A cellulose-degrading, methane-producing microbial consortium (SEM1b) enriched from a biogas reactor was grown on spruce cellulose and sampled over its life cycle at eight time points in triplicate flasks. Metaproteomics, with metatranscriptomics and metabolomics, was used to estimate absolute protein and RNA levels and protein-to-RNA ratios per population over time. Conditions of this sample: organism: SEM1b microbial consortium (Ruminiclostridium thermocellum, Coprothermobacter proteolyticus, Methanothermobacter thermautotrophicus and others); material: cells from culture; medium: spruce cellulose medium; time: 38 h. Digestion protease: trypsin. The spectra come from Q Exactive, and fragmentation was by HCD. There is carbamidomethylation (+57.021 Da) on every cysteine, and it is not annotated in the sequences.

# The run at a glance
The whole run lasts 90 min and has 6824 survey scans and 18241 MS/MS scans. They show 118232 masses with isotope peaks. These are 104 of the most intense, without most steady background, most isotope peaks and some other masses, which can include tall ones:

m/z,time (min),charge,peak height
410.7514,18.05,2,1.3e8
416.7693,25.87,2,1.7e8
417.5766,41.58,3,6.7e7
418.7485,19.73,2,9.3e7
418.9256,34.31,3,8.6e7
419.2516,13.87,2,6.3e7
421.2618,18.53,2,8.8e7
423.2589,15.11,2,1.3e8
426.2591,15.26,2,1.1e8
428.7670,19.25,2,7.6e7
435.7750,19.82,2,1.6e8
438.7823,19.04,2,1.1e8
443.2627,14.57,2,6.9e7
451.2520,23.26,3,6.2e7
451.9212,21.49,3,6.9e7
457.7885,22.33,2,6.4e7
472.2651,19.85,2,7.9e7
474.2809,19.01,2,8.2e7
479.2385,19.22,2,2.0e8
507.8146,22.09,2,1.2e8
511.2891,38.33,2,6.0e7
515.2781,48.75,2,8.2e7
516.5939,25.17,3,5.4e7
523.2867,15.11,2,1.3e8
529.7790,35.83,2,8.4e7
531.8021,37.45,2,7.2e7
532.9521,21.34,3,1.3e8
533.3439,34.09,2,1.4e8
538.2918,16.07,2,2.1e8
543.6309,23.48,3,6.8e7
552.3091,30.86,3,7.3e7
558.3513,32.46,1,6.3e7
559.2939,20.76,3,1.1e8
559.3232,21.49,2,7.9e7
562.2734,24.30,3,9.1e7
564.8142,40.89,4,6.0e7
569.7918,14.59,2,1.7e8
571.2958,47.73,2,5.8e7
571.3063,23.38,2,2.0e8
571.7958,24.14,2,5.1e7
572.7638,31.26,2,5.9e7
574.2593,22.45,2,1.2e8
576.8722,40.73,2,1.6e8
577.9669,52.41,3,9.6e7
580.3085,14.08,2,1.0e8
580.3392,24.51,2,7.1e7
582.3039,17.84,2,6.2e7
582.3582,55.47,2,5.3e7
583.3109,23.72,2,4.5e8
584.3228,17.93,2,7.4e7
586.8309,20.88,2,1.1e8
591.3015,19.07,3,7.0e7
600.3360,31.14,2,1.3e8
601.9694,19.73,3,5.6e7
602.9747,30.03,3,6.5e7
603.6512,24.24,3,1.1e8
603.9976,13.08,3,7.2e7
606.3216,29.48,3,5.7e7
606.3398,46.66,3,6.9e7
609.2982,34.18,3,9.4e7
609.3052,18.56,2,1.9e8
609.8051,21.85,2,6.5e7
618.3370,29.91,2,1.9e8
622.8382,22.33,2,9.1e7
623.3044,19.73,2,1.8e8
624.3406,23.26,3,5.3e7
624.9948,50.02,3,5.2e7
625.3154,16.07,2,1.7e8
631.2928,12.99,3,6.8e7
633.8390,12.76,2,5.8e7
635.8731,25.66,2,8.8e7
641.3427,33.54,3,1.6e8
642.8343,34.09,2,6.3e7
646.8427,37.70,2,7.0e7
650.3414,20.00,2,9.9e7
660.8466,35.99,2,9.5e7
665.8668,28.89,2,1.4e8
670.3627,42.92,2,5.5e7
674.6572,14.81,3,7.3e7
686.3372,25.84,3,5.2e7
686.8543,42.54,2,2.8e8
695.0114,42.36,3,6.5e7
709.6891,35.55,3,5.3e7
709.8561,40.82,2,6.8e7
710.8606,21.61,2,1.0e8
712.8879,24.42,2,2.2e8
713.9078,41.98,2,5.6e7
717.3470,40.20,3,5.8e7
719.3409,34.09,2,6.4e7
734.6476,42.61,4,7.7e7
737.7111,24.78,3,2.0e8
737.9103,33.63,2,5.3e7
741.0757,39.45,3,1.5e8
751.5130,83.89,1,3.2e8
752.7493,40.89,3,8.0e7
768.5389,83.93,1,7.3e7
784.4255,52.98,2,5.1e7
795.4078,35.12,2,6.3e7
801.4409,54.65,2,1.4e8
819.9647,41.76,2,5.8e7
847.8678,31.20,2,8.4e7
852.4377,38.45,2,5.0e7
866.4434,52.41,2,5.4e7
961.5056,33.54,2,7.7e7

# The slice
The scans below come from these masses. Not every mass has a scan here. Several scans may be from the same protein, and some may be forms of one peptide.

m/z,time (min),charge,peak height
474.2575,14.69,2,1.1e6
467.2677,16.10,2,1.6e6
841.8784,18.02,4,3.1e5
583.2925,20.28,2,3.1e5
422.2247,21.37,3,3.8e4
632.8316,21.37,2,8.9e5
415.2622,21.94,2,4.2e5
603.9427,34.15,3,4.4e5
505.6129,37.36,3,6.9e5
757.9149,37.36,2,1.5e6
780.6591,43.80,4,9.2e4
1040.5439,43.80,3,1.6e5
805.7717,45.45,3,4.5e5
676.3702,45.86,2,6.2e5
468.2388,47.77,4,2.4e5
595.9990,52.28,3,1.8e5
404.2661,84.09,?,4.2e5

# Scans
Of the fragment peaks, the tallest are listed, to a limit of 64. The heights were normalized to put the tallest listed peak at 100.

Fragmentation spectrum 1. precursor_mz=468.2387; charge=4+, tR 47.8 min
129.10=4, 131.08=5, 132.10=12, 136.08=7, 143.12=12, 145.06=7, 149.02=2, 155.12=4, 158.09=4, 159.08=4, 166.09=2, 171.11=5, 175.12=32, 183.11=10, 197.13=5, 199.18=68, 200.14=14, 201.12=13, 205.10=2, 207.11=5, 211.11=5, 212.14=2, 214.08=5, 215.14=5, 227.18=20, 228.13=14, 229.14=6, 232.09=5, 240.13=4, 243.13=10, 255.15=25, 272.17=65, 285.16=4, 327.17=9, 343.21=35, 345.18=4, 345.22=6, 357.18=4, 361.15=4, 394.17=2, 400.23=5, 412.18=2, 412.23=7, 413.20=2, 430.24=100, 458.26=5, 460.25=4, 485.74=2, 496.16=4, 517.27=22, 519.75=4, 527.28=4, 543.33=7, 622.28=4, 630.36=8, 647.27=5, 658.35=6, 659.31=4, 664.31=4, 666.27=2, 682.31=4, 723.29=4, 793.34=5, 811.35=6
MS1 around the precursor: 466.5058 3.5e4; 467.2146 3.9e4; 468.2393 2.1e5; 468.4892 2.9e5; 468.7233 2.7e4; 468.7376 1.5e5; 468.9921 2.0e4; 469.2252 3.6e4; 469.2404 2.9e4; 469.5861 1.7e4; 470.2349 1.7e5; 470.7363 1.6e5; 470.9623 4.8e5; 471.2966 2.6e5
Labelled peaks: -
Ranked matches: unidentified

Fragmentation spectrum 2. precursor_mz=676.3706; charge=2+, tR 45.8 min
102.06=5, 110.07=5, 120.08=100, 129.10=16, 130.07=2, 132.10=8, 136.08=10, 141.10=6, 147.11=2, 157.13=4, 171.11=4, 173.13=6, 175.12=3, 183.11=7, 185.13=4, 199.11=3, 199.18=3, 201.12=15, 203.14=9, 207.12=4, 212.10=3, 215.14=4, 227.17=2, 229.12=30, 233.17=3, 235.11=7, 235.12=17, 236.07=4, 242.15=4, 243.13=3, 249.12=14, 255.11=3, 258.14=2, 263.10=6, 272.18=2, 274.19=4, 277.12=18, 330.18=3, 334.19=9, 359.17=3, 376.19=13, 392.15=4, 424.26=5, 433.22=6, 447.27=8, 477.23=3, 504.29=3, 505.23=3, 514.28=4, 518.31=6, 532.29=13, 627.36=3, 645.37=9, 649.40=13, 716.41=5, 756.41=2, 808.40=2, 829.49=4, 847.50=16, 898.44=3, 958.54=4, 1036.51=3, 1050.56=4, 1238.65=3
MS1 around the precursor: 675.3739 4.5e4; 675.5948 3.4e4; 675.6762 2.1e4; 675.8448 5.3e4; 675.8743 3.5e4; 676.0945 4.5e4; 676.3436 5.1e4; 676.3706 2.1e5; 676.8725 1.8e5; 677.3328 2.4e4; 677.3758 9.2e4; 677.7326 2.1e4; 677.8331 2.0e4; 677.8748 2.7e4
Labelled peaks:
* 132.10 = y1
* 203.14 = y2
* 649.40 = y6
* 847.50 = y8
* 424.26 = y8++
* 1238.65 = y11
* 229.12 = b2
* 376.19 = b3
* 505.23 = b4
* 1036.51 = b9
* 185.13 = y2-H2O
* 829.49 = y8-H2O
* 958.54 = y9-H2O
* 201.12 = a2
* 477.23 = a4
* 171.11 = int. PT-CO
* 199.11 = int. PT
* 207.12 = int. PH-CO
* 235.11 = int. DF-CO
* 235.12 = int. PH
* 249.12 = int. FE-CO
* 263.10 = int. DF
* 277.12 = int. FE
* 334.19 = int. PHV
* 392.15 = int. DFE
* 433.22 = int. PTPH
* 447.27 = int. PHVL
* 518.31 = int. PHVLA
* 532.29 = int. PTPHV
* 645.37 = int. PTPHVL
* 102.06 = imm E
* 110.07 = imm H
* 120.08 = imm F
Ranked matches:
1) LDFEPTPHVLAL - 99%

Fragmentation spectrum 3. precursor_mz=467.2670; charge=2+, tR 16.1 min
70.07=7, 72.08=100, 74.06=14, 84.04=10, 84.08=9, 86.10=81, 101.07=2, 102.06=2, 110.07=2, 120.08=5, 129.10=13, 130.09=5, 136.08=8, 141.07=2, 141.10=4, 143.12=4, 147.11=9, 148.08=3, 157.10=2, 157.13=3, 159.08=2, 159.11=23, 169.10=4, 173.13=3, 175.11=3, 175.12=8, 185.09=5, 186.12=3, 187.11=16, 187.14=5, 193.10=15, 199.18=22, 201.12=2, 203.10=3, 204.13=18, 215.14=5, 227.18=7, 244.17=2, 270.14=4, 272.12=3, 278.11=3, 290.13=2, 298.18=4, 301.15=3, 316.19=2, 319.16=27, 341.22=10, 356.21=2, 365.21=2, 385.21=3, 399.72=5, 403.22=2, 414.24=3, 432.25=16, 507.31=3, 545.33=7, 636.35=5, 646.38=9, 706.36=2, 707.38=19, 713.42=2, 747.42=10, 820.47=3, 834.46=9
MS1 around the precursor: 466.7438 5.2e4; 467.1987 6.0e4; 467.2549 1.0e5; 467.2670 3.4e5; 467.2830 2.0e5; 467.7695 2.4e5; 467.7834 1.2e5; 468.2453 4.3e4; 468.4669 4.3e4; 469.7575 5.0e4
Labelled peaks:
* 147.11 = y1
* 204.13 = y2
* 319.16 = y3
* 432.25 = y4
* 545.33 = y5
* 646.38 = y6
* 747.42 = y7
* 834.46 = y8
* 187.11 = b2
* 129.10 = y1-H2O
* 130.09 = y1-NH3
* 186.12 = y2-H2O
* 301.15 = y3-H2O
* 414.24 = y4-H2O
* 365.21 = y7-H2O++
* 169.10 = b2-H2O
* 270.14 = b3-H2O
* 159.11 = a2
* 175.11 = int. TT-CO
* 185.09 = int. TT-H2O
* 187.14 = int. TI-CO
* 199.18 = int. II-CO
* 203.10 = int. TT
* 215.14 = int. TI
* 227.18 = int. II
* 272.12 = int. STT-H2O
* 290.13 = int. STT
* 298.18 = int. TTI-H2O
* 316.19 = int. TTI
* 403.22 = int. STTI
* 72.08 = imm V
* 74.06 = imm T
* 84.08 = imm K-NH3
* 86.10 = imm L/I
Ranked matches:
1) VSTTIIN(deam)GK - 99%

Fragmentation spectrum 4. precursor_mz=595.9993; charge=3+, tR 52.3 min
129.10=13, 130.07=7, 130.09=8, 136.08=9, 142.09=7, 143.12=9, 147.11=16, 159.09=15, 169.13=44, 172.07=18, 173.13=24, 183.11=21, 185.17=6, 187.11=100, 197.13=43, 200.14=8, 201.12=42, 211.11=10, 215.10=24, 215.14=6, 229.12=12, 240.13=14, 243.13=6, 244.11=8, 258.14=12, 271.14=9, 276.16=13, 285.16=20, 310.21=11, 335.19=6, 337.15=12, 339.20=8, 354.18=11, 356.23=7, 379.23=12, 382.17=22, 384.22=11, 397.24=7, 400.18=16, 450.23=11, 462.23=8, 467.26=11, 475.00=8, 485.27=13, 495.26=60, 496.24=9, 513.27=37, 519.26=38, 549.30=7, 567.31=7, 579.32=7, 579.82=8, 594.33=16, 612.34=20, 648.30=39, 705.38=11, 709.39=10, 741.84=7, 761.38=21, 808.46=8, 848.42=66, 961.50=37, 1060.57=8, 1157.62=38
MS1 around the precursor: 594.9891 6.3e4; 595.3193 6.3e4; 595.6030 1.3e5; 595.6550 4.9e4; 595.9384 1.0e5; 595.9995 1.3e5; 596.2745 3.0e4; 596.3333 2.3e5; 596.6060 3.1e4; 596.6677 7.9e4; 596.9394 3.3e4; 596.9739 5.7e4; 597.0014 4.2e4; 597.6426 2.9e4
Labelled peaks: -
Ranked matches: not identified

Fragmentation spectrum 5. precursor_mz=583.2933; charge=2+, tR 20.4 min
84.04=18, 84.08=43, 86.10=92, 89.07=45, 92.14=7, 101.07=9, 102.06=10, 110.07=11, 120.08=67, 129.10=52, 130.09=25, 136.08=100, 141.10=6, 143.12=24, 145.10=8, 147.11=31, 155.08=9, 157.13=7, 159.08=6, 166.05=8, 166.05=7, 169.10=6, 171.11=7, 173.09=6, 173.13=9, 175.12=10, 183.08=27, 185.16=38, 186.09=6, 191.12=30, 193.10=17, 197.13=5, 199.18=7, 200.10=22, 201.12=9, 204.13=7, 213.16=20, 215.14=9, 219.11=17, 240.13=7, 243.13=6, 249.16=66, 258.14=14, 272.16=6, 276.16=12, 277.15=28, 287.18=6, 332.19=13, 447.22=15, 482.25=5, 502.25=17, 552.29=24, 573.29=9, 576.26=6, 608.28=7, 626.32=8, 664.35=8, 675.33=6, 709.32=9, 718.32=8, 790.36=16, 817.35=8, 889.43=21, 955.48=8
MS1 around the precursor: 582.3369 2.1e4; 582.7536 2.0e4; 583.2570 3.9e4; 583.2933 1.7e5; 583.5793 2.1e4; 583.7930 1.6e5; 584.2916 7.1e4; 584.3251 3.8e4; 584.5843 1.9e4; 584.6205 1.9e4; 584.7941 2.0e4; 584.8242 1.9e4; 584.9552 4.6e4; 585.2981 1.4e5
Labelled peaks:
* 147.11 = y1
* 332.19 = y3
* 447.22 = y4
* 576.26 = y5
* 675.33 = y6
* 790.36 = y7
* 889.43 = y8
* 277.15 = b2
* 129.10 = y1-H2O
* 130.09 = y1-NH3
* 258.14 = y2-NH3
* 249.16 = a2
* 84.04 = imm E-H2O
* 84.08 = imm K-NH3
* 86.10 = imm L/I
* 101.07 = imm Q
* 102.06 = imm E
* 136.08 = imm Y
Ranked matches:
1) YLVDVEN(deam)GQK - 95%

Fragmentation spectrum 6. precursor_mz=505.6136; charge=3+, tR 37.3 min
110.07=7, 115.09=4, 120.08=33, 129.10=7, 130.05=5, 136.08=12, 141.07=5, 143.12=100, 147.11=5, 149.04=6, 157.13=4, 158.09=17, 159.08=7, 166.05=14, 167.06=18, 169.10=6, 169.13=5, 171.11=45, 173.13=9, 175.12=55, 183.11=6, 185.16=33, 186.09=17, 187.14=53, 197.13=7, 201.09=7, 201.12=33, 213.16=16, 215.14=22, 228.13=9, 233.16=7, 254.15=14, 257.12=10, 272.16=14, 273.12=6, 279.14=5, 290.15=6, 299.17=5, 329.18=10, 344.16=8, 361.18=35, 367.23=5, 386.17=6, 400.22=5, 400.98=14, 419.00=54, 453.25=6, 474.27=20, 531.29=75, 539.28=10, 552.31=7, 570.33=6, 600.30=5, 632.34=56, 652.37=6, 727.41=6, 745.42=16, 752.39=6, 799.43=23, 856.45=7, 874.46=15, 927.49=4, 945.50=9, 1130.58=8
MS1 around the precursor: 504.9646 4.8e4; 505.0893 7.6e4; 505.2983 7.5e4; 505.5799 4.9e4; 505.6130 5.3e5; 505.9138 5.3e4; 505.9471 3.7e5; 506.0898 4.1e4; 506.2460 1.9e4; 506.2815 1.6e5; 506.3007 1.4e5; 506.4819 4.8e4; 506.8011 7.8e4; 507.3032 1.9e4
Labelled peaks:
* 175.12 = y1
* 290.15 = y2
* 361.18 = y3
* 474.27 = y4
* 531.29 = y5
* 632.34 = y6
* 745.42 = y7
* 874.46 = y8
* 945.50 = y9
* 1130.58 = y11
* 171.11 = b2
* 272.16 = b3
* 570.33 = b6
* 158.09 = y1-NH3
* 273.12 = y2-NH3
* 344.16 = y3-NH3
* 727.41 = y7-H2O
* 856.45 = y8-H2O
* 927.49 = y9-H2O
* 254.15 = b3-H2O
* 367.23 = b4-H2O
* 552.31 = b6-H2O
* 752.39 = b8-H2O
* 143.12 = a2
* 141.07 = int. TG-H2O
* 159.08 = int. TG
* 173.13 = int. VT-CO
* 183.11 = int. VT-H2O
* 186.09 = int. NA
* 187.14 = int. TI-CO
* 197.13 = int. TI-H2O
* 201.09 = int. AE
* 201.12 = int. VT
* 215.14 = int. TI
* 228.13 = int. IN
* 257.12 = int. NAA
* 299.17 = int. INA
* 329.18 = int. TIN
* 386.17 = int. NAAE
* 400.22 = int. TINA
Ranked matches:
1) AVTINAAELTGIADR - 99%

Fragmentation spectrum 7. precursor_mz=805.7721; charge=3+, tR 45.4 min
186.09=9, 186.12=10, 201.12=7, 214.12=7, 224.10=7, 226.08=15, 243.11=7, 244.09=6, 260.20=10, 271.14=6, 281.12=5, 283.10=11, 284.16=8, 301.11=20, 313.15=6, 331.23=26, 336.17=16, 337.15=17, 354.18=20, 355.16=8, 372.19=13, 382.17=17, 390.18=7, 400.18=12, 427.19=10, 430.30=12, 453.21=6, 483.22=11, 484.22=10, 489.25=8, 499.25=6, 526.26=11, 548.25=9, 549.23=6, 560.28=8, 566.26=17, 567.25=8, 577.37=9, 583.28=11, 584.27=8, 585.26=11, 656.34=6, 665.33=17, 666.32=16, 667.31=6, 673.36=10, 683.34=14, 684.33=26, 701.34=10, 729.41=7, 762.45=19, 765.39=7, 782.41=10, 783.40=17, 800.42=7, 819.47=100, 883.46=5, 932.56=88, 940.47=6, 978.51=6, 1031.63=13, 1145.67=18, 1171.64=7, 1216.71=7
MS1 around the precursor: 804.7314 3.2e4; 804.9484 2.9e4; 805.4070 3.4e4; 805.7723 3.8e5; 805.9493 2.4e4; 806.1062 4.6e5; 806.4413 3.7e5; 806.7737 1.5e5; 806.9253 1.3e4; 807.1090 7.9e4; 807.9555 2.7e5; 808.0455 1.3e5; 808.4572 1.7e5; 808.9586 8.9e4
Labelled peaks:
* 260.20 = y2
* 331.23 = y3
* 430.30 = y4
* 577.37 = y5
* 762.45 = y7
* 819.47 = y8
* 932.56 = y9
* 1031.63 = y10
* 1145.67 = y11
* 1216.71 = y12
* 729.41 = y15++
* 244.09 = b2
* 301.11 = b3
* 400.18 = b4
* 701.34 = b7
* 800.42 = b8
* 226.08 = b2-H2O
* 283.10 = b3-H2O
* 382.17 = b4-H2O
* 483.22 = b5-H2O
* 584.27 = b6-H2O
* 683.34 = b7-H2O
* 782.41 = b8-H2O
* 883.46 = b9-H2O
* 940.47 = b10-H2O
* 372.19 = a4
* 186.09 = int. AN
* 186.12 = int. NV-CO
* 201.12 = int. VT
* 214.12 = int. NV
* 243.11 = int. GGQ
* 271.14 = int. NGV
* 313.15 = int. TGPG
* 390.18 = int. GGQF
* 427.19 = int. PGSAN
* 526.26 = int. PGSANV
Ranked matches:
1) ENGVTTVVTGPGSANVIGGQFVALK - 99%

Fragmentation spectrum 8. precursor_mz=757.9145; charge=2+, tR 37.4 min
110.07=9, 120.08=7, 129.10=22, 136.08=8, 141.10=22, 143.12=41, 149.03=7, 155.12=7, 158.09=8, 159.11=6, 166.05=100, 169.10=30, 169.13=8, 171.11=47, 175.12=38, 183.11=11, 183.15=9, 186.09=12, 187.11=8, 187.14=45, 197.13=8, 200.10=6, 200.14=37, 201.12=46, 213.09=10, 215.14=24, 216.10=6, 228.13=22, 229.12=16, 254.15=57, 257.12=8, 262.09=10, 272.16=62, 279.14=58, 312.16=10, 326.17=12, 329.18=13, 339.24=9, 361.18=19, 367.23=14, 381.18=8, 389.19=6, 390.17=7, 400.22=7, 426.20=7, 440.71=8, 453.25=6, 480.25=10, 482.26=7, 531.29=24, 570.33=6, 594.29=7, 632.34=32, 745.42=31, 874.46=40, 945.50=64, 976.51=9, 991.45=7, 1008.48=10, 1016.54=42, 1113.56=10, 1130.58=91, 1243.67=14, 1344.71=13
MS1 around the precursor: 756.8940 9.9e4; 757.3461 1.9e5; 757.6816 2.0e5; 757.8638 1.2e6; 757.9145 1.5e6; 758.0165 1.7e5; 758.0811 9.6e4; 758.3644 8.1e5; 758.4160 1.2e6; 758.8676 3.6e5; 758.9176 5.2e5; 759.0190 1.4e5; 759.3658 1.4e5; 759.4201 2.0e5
The same neutral mass as scan 6, at another charge and at about the same time. Shared peaks include that scan's y1, y3, y5, y6, y7, y8, y9 and y11.
Labelled peaks:
* 175.12 = y1
* 361.18 = y3
* 531.29 = y5
* 632.34 = y6
* 745.42 = y7
* 874.46 = y8
* 945.50 = y9
* 1016.54 = y10
* 1130.58 = y11
* 1243.67 = y12
* 1344.71 = y13
* 171.11 = b2
* 272.16 = b3
* 570.33 = b6
* 158.09 = y1-NH3
* 1113.56 = y11-NH3
* 254.15 = b3-H2O
* 367.23 = b4-H2O
* 482.26 = b5-NH3
* 143.12 = a2
* 183.11 = int. VT-H2O
* 186.09 = int. NA
* 187.14 = int. TI-CO
* 197.13 = int. TI-H2O
* 200.14 = int. IN-CO
* 201.12 = int. VT
* 215.14 = int. TI
* 228.13 = int. IN
* 257.12 = int. NAA
* 329.18 = int. TIN
* 400.22 = int. TINA
Ranked matches:
1) AVTINAAELTGIADR - 99%

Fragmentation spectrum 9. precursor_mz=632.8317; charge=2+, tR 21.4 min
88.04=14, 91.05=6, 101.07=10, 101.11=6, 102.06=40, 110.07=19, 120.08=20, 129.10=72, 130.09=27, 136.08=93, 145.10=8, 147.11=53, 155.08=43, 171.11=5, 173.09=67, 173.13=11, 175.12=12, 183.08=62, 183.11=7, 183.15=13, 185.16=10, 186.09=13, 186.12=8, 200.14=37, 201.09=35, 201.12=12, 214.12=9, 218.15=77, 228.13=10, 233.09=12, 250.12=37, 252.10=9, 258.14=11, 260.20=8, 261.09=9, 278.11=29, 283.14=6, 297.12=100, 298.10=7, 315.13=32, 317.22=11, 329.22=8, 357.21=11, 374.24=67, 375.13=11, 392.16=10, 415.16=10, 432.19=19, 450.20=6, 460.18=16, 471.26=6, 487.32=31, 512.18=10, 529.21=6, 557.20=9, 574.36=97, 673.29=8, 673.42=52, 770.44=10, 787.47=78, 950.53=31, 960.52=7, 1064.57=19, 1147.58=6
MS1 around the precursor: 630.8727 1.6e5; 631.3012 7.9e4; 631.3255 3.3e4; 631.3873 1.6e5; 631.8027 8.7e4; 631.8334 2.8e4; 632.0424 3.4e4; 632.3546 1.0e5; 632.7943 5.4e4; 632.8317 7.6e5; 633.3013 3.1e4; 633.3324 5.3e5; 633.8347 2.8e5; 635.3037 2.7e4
Labelled peaks:
* 147.11 = y1
* 218.15 = y2
* 317.22 = y3
* 374.24 = y4
* 487.32 = y5
* 574.36 = y6
* 673.42 = y7
* 787.47 = y8
* 950.53 = y9
* 1064.57 = y10
* 201.09 = b2
* 315.13 = b3
* 129.10 = y1-H2O
* 130.09 = y1-NH3
* 200.14 = y2-H2O
* 201.12 = y2-NH3
* 357.21 = y4-NH3
* 770.44 = y8-NH3
* 183.08 = b2-H2O
* 297.12 = b3-H2O
* 460.18 = b4-H2O
* 673.29 = b6-H2O
* 102.06 = a1
* 173.09 = a2
* 171.11 = int. IG
* 186.09 = int. AN
* 186.12 = int. NV-CO
* 214.12 = int. NV
* 228.13 = int. GVA
* 250.12 = int. NY-CO
* 258.14 = int. SIG
* 278.11 = int. NY
* 392.16 = int. NYN
* 101.11 = imm K
* 136.08 = imm Y
Ranked matches:
1) EANYNVSIGVAK - 99%

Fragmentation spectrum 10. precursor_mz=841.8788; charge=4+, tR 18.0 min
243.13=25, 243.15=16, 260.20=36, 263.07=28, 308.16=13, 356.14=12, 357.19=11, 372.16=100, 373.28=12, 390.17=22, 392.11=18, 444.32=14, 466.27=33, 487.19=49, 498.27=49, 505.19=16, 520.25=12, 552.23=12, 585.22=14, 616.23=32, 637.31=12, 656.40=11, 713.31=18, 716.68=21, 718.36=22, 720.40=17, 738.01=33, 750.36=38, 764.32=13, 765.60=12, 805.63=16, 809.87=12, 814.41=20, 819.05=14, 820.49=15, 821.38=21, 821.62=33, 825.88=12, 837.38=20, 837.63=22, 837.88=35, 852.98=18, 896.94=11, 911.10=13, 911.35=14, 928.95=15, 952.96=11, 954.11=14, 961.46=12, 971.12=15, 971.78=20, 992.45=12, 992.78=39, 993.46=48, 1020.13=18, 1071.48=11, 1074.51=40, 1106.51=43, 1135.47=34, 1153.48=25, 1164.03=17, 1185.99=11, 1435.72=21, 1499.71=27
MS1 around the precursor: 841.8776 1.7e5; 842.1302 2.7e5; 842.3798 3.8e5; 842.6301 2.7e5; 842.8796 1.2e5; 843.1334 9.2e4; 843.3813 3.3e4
Labelled peaks:
* 260.20 = y2
* 373.28 = y3
* 444.32 = y4
* 498.27 = y8++
* 637.31 = y10++
* 1499.71 = y12
* 750.36 = y12++
* 814.41 = y13++
* 928.95 = y15++
* 993.46 = y16++
* 1106.51 = y18++
* 738.01 = y18+++
* 911.10 = y22+++
* 954.11 = y23+++
* 992.45 = y24+++
* 243.13 = b2
* 390.17 = b3
* 505.19 = b4
* 911.35 = b7
* 1153.48 = b9
* 372.16 = b3-H2O
* 487.19 = b4-H2O
* 616.23 = b5-H2O
* 1135.47 = b9-H2O
* 825.88 = precursor-CH4SO++++
* 837.38 = precursor-H2O++++
* 837.63 = precursor-NH3++++
* 243.15 = int. NK
* 263.07 = int. M(ox)D
* 356.14 = int. PEE
* 357.19 = int. NKN
* 392.11 = int. M(ox)DE
* 520.25 = int. YNKN
* 585.22 = int. PEEND
* 713.31 = int. PEENDK
* 837.88 = precursor-NH3++++ isotope
* 992.78 = y24+++ isotope
Ranked matches:
1) ELM(ox)DEYNKNPEENDKPEYDMKM(diox)EALLK - 45%
2) ELM(ox)DEYNKNPEENDKPEYDM(diox)KMEALLK - 45%

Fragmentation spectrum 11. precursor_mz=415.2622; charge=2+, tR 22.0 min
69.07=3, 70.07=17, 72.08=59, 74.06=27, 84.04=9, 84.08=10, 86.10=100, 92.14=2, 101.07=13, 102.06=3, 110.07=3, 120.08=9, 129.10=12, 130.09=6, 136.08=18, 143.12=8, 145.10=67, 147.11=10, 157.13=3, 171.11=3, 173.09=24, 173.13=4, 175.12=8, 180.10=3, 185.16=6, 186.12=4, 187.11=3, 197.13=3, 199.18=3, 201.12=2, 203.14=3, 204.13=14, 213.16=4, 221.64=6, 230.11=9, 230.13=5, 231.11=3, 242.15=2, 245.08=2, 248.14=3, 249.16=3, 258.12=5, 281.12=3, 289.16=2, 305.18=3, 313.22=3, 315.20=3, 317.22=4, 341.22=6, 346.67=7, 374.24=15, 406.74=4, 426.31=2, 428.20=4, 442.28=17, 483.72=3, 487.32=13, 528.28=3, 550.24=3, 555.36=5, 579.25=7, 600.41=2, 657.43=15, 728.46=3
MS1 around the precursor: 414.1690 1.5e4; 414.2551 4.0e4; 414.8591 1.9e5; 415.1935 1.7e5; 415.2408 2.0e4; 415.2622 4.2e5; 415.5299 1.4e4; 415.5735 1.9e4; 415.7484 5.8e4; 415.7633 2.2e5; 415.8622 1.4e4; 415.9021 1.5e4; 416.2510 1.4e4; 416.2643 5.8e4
Labelled peaks:
* 147.11 = y1
* 487.32 = y5
* 600.41 = y6
* 657.43 = y7
* 728.46 = y8
* 173.09 = b2
* 230.11 = b3
* 129.10 = y1-H2O
* 130.09 = y1-NH3
* 201.12 = y2-NH3
* 74.06 = a1
* 145.10 = a2
* 143.12 = int. GL-CO
* 171.11 = int. GL
* 185.16 = int. LV-CO
* 213.16 = int. LV
* 242.15 = int. AGL
* 341.22 = int. AGLV
* 72.08 = imm V
* 84.08 = imm K-NH3
* 86.10 = imm L/I
Ranked matches:
1) TAGLVLGAK - 90%
2) TAGLVLAGK - 5%

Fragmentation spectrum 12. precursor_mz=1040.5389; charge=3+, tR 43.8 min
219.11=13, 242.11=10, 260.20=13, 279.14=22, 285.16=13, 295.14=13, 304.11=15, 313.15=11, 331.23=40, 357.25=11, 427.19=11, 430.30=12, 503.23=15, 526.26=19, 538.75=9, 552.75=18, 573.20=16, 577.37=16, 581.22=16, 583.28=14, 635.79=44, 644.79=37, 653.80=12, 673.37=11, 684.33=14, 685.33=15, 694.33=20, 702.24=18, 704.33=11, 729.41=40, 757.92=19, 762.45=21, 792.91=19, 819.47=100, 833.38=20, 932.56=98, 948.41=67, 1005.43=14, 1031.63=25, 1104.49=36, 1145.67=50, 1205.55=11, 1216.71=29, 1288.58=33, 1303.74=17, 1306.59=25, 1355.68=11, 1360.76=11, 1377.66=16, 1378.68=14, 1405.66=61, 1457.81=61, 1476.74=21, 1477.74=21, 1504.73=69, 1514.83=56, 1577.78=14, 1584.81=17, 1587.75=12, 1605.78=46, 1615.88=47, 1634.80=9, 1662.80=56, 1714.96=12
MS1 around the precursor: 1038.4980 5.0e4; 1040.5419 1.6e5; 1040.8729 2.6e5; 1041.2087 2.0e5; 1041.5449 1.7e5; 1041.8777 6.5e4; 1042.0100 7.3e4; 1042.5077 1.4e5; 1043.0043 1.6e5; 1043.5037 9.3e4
Relative to scan 7, this peptide measures about 704.30 Da heavier. The peaks in common include scan 7's y5, y7, y8, y9, y10, y11, y12 and y15++. Shifted by that mass: that scan's b2 to 948.41 (b8 here), b3 to 1005.43 (b9 here), b4 to 1104.49 (b10 here), b7 to 1405.66 (b13 here), b8 to 1504.73 (b14 here).
Labelled peaks:
* 260.20 = y2
* 331.23 = y3
* 430.30 = y4
* 577.37 = y5
* 762.45 = y7
* 819.47 = y8
* 932.56 = y9
* 1031.63 = y10
* 1145.67 = y11
* 1216.71 = y12
* 1303.74 = y13
* 1360.76 = y14
* 1457.81 = y15
* 729.41 = y15++
* 1514.83 = y16
* 757.92 = y16++
* 1615.88 = y17
* 1714.96 = y18
* 219.11 = b2
* 704.33 = b6
* 833.38 = b7
* 948.41 = b8
* 1005.43 = b9
* 1104.49 = b10
* 552.75 = b10++
* 1205.55 = b11
* 1306.59 = b12
* 653.80 = b12++
* 1405.66 = b13
* 1504.73 = b14
* 1605.78 = b15
* 1662.80 = b16
* 1288.58 = b12-H2O
* 644.79 = b12-H2O++
* 694.33 = b13-H2O++
* 1587.75 = b15-H2O
* 1377.66 = a13
* 1476.74 = a14
* 1577.78 = a15
* 1634.80 = a16
* 242.11 = int. PGS
* 285.16 = int. ANV
* 313.15 = int. TGPG
* 427.19 = int. PGSAN
* 526.26 = int. PGSANV
* 1477.74 = a14 isotope
Ranked matches:
1) AFEEAREN(deam)GVTTVVTGPGSANVIGGQFVALK - 98%

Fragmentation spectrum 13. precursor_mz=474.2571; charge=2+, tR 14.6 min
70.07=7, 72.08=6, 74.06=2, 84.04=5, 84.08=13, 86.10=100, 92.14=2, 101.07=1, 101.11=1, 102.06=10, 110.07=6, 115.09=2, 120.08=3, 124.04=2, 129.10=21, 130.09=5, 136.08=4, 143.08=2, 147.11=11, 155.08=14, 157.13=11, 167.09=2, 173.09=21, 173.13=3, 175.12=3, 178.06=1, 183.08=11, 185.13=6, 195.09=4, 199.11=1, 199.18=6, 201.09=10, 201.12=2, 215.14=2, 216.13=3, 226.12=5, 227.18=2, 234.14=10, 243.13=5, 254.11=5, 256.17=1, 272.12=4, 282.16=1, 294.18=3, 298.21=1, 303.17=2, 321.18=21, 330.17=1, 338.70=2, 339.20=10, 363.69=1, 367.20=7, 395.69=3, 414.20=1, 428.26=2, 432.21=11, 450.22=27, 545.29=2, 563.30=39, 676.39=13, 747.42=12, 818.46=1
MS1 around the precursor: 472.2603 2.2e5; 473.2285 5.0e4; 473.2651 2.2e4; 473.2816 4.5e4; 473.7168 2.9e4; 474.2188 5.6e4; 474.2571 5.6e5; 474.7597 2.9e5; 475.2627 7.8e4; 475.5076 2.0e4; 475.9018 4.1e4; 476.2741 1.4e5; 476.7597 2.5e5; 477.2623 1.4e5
Labelled peaks:
* 147.11 = y1
* 234.14 = y2
* 321.18 = y3
* 450.22 = y4
* 563.30 = y5
* 282.16 = y5++
* 676.39 = y6
* 338.70 = y6++
* 747.42 = y7
* 818.46 = y8
* 201.09 = b2
* 272.12 = b3
* 129.10 = y1-H2O
* 130.09 = y1-NH3
* 216.13 = y2-H2O
* 303.17 = y3-H2O
* 432.21 = y4-H2O
* 545.29 = y5-H2O
* 183.08 = b2-H2O
* 254.11 = b3-H2O
* 367.20 = b4-H2O
* 102.06 = a1
* 173.09 = a2
* 115.09 = int. AA-CO
* 143.08 = int. AA
* 157.13 = int. AL-CO
* 185.13 = int. AL
* 199.18 = int. LI-CO
* 215.14 = int. IE-CO
* 227.18 = int. LI
* 243.13 = int. IE
* 256.17 = int. AAL
* 298.21 = int. ALI
* 330.17 = int. IES
* 84.04 = imm E-H2O
* 84.08 = imm K-NH3
* 86.10 = imm L/I
* 101.11 = imm K
Ranked matches:
1) EAALIESSK - 99%

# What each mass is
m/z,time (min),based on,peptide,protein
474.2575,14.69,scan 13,EAALIESSK,purD
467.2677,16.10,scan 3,VSTTIIN(deam)GK,Amidohydrolase (A3DGB9)
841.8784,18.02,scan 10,ELM(ox)DEYNKNPEENDKPEYDMKM(diox)EALLK (site uncertain),Amidohydrolase (A3DGB9)
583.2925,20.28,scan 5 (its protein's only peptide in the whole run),YLVDVEN(deam)GQK,SAM-dependent methyltransferase (A3DFL8) (rests on one peptide)
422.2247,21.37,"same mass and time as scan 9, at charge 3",EANYNVSIGVAK,serA
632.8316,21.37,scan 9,EANYNVSIGVAK,serA
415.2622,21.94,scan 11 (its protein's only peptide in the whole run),TAGLVLGAK,Phosphotransacetylase (I4BYT5) (rests on one peptide)
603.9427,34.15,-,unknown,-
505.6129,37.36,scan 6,AVTINAAELTGIADR,Amidohydrolase (A3DGB9)
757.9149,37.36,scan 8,AVTINAAELTGIADR,Amidohydrolase (A3DGB9)
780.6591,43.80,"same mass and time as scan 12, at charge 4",AFEEAREN(deam)GVTTVVTGPGSANVIGGQFVALK,Amidohydrolase (A3DGB9)
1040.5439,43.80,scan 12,AFEEAREN(deam)GVTTVVTGPGSANVIGGQFVALK,Amidohydrolase (A3DGB9)
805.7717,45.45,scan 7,ENGVTTVVTGPGSANVIGGQFVALK,Amidohydrolase (A3DGB9)
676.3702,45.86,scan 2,LDFEPTPHVLAL,serA
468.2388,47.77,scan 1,unknown,-
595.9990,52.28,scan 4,unknown,-
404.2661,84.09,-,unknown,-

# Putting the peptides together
- Scans 2 and 9: 2 peptides of D-3-phosphoglycerate dehydrogenase (serA, L7VNB8, Thermoclostridium stercorarium). These scans cover residues 295-306 and 454-465 of its 534 residues.
- Scans 3, 6, 7, 8, 10 and 12: 5 peptides of Amidohydrolase (Cthe_1777, A3DGB9, Acetivibrio thermocellus). These scans cover residues 107-137, 195-221, 341-355 and 381-389 of its 400 residues.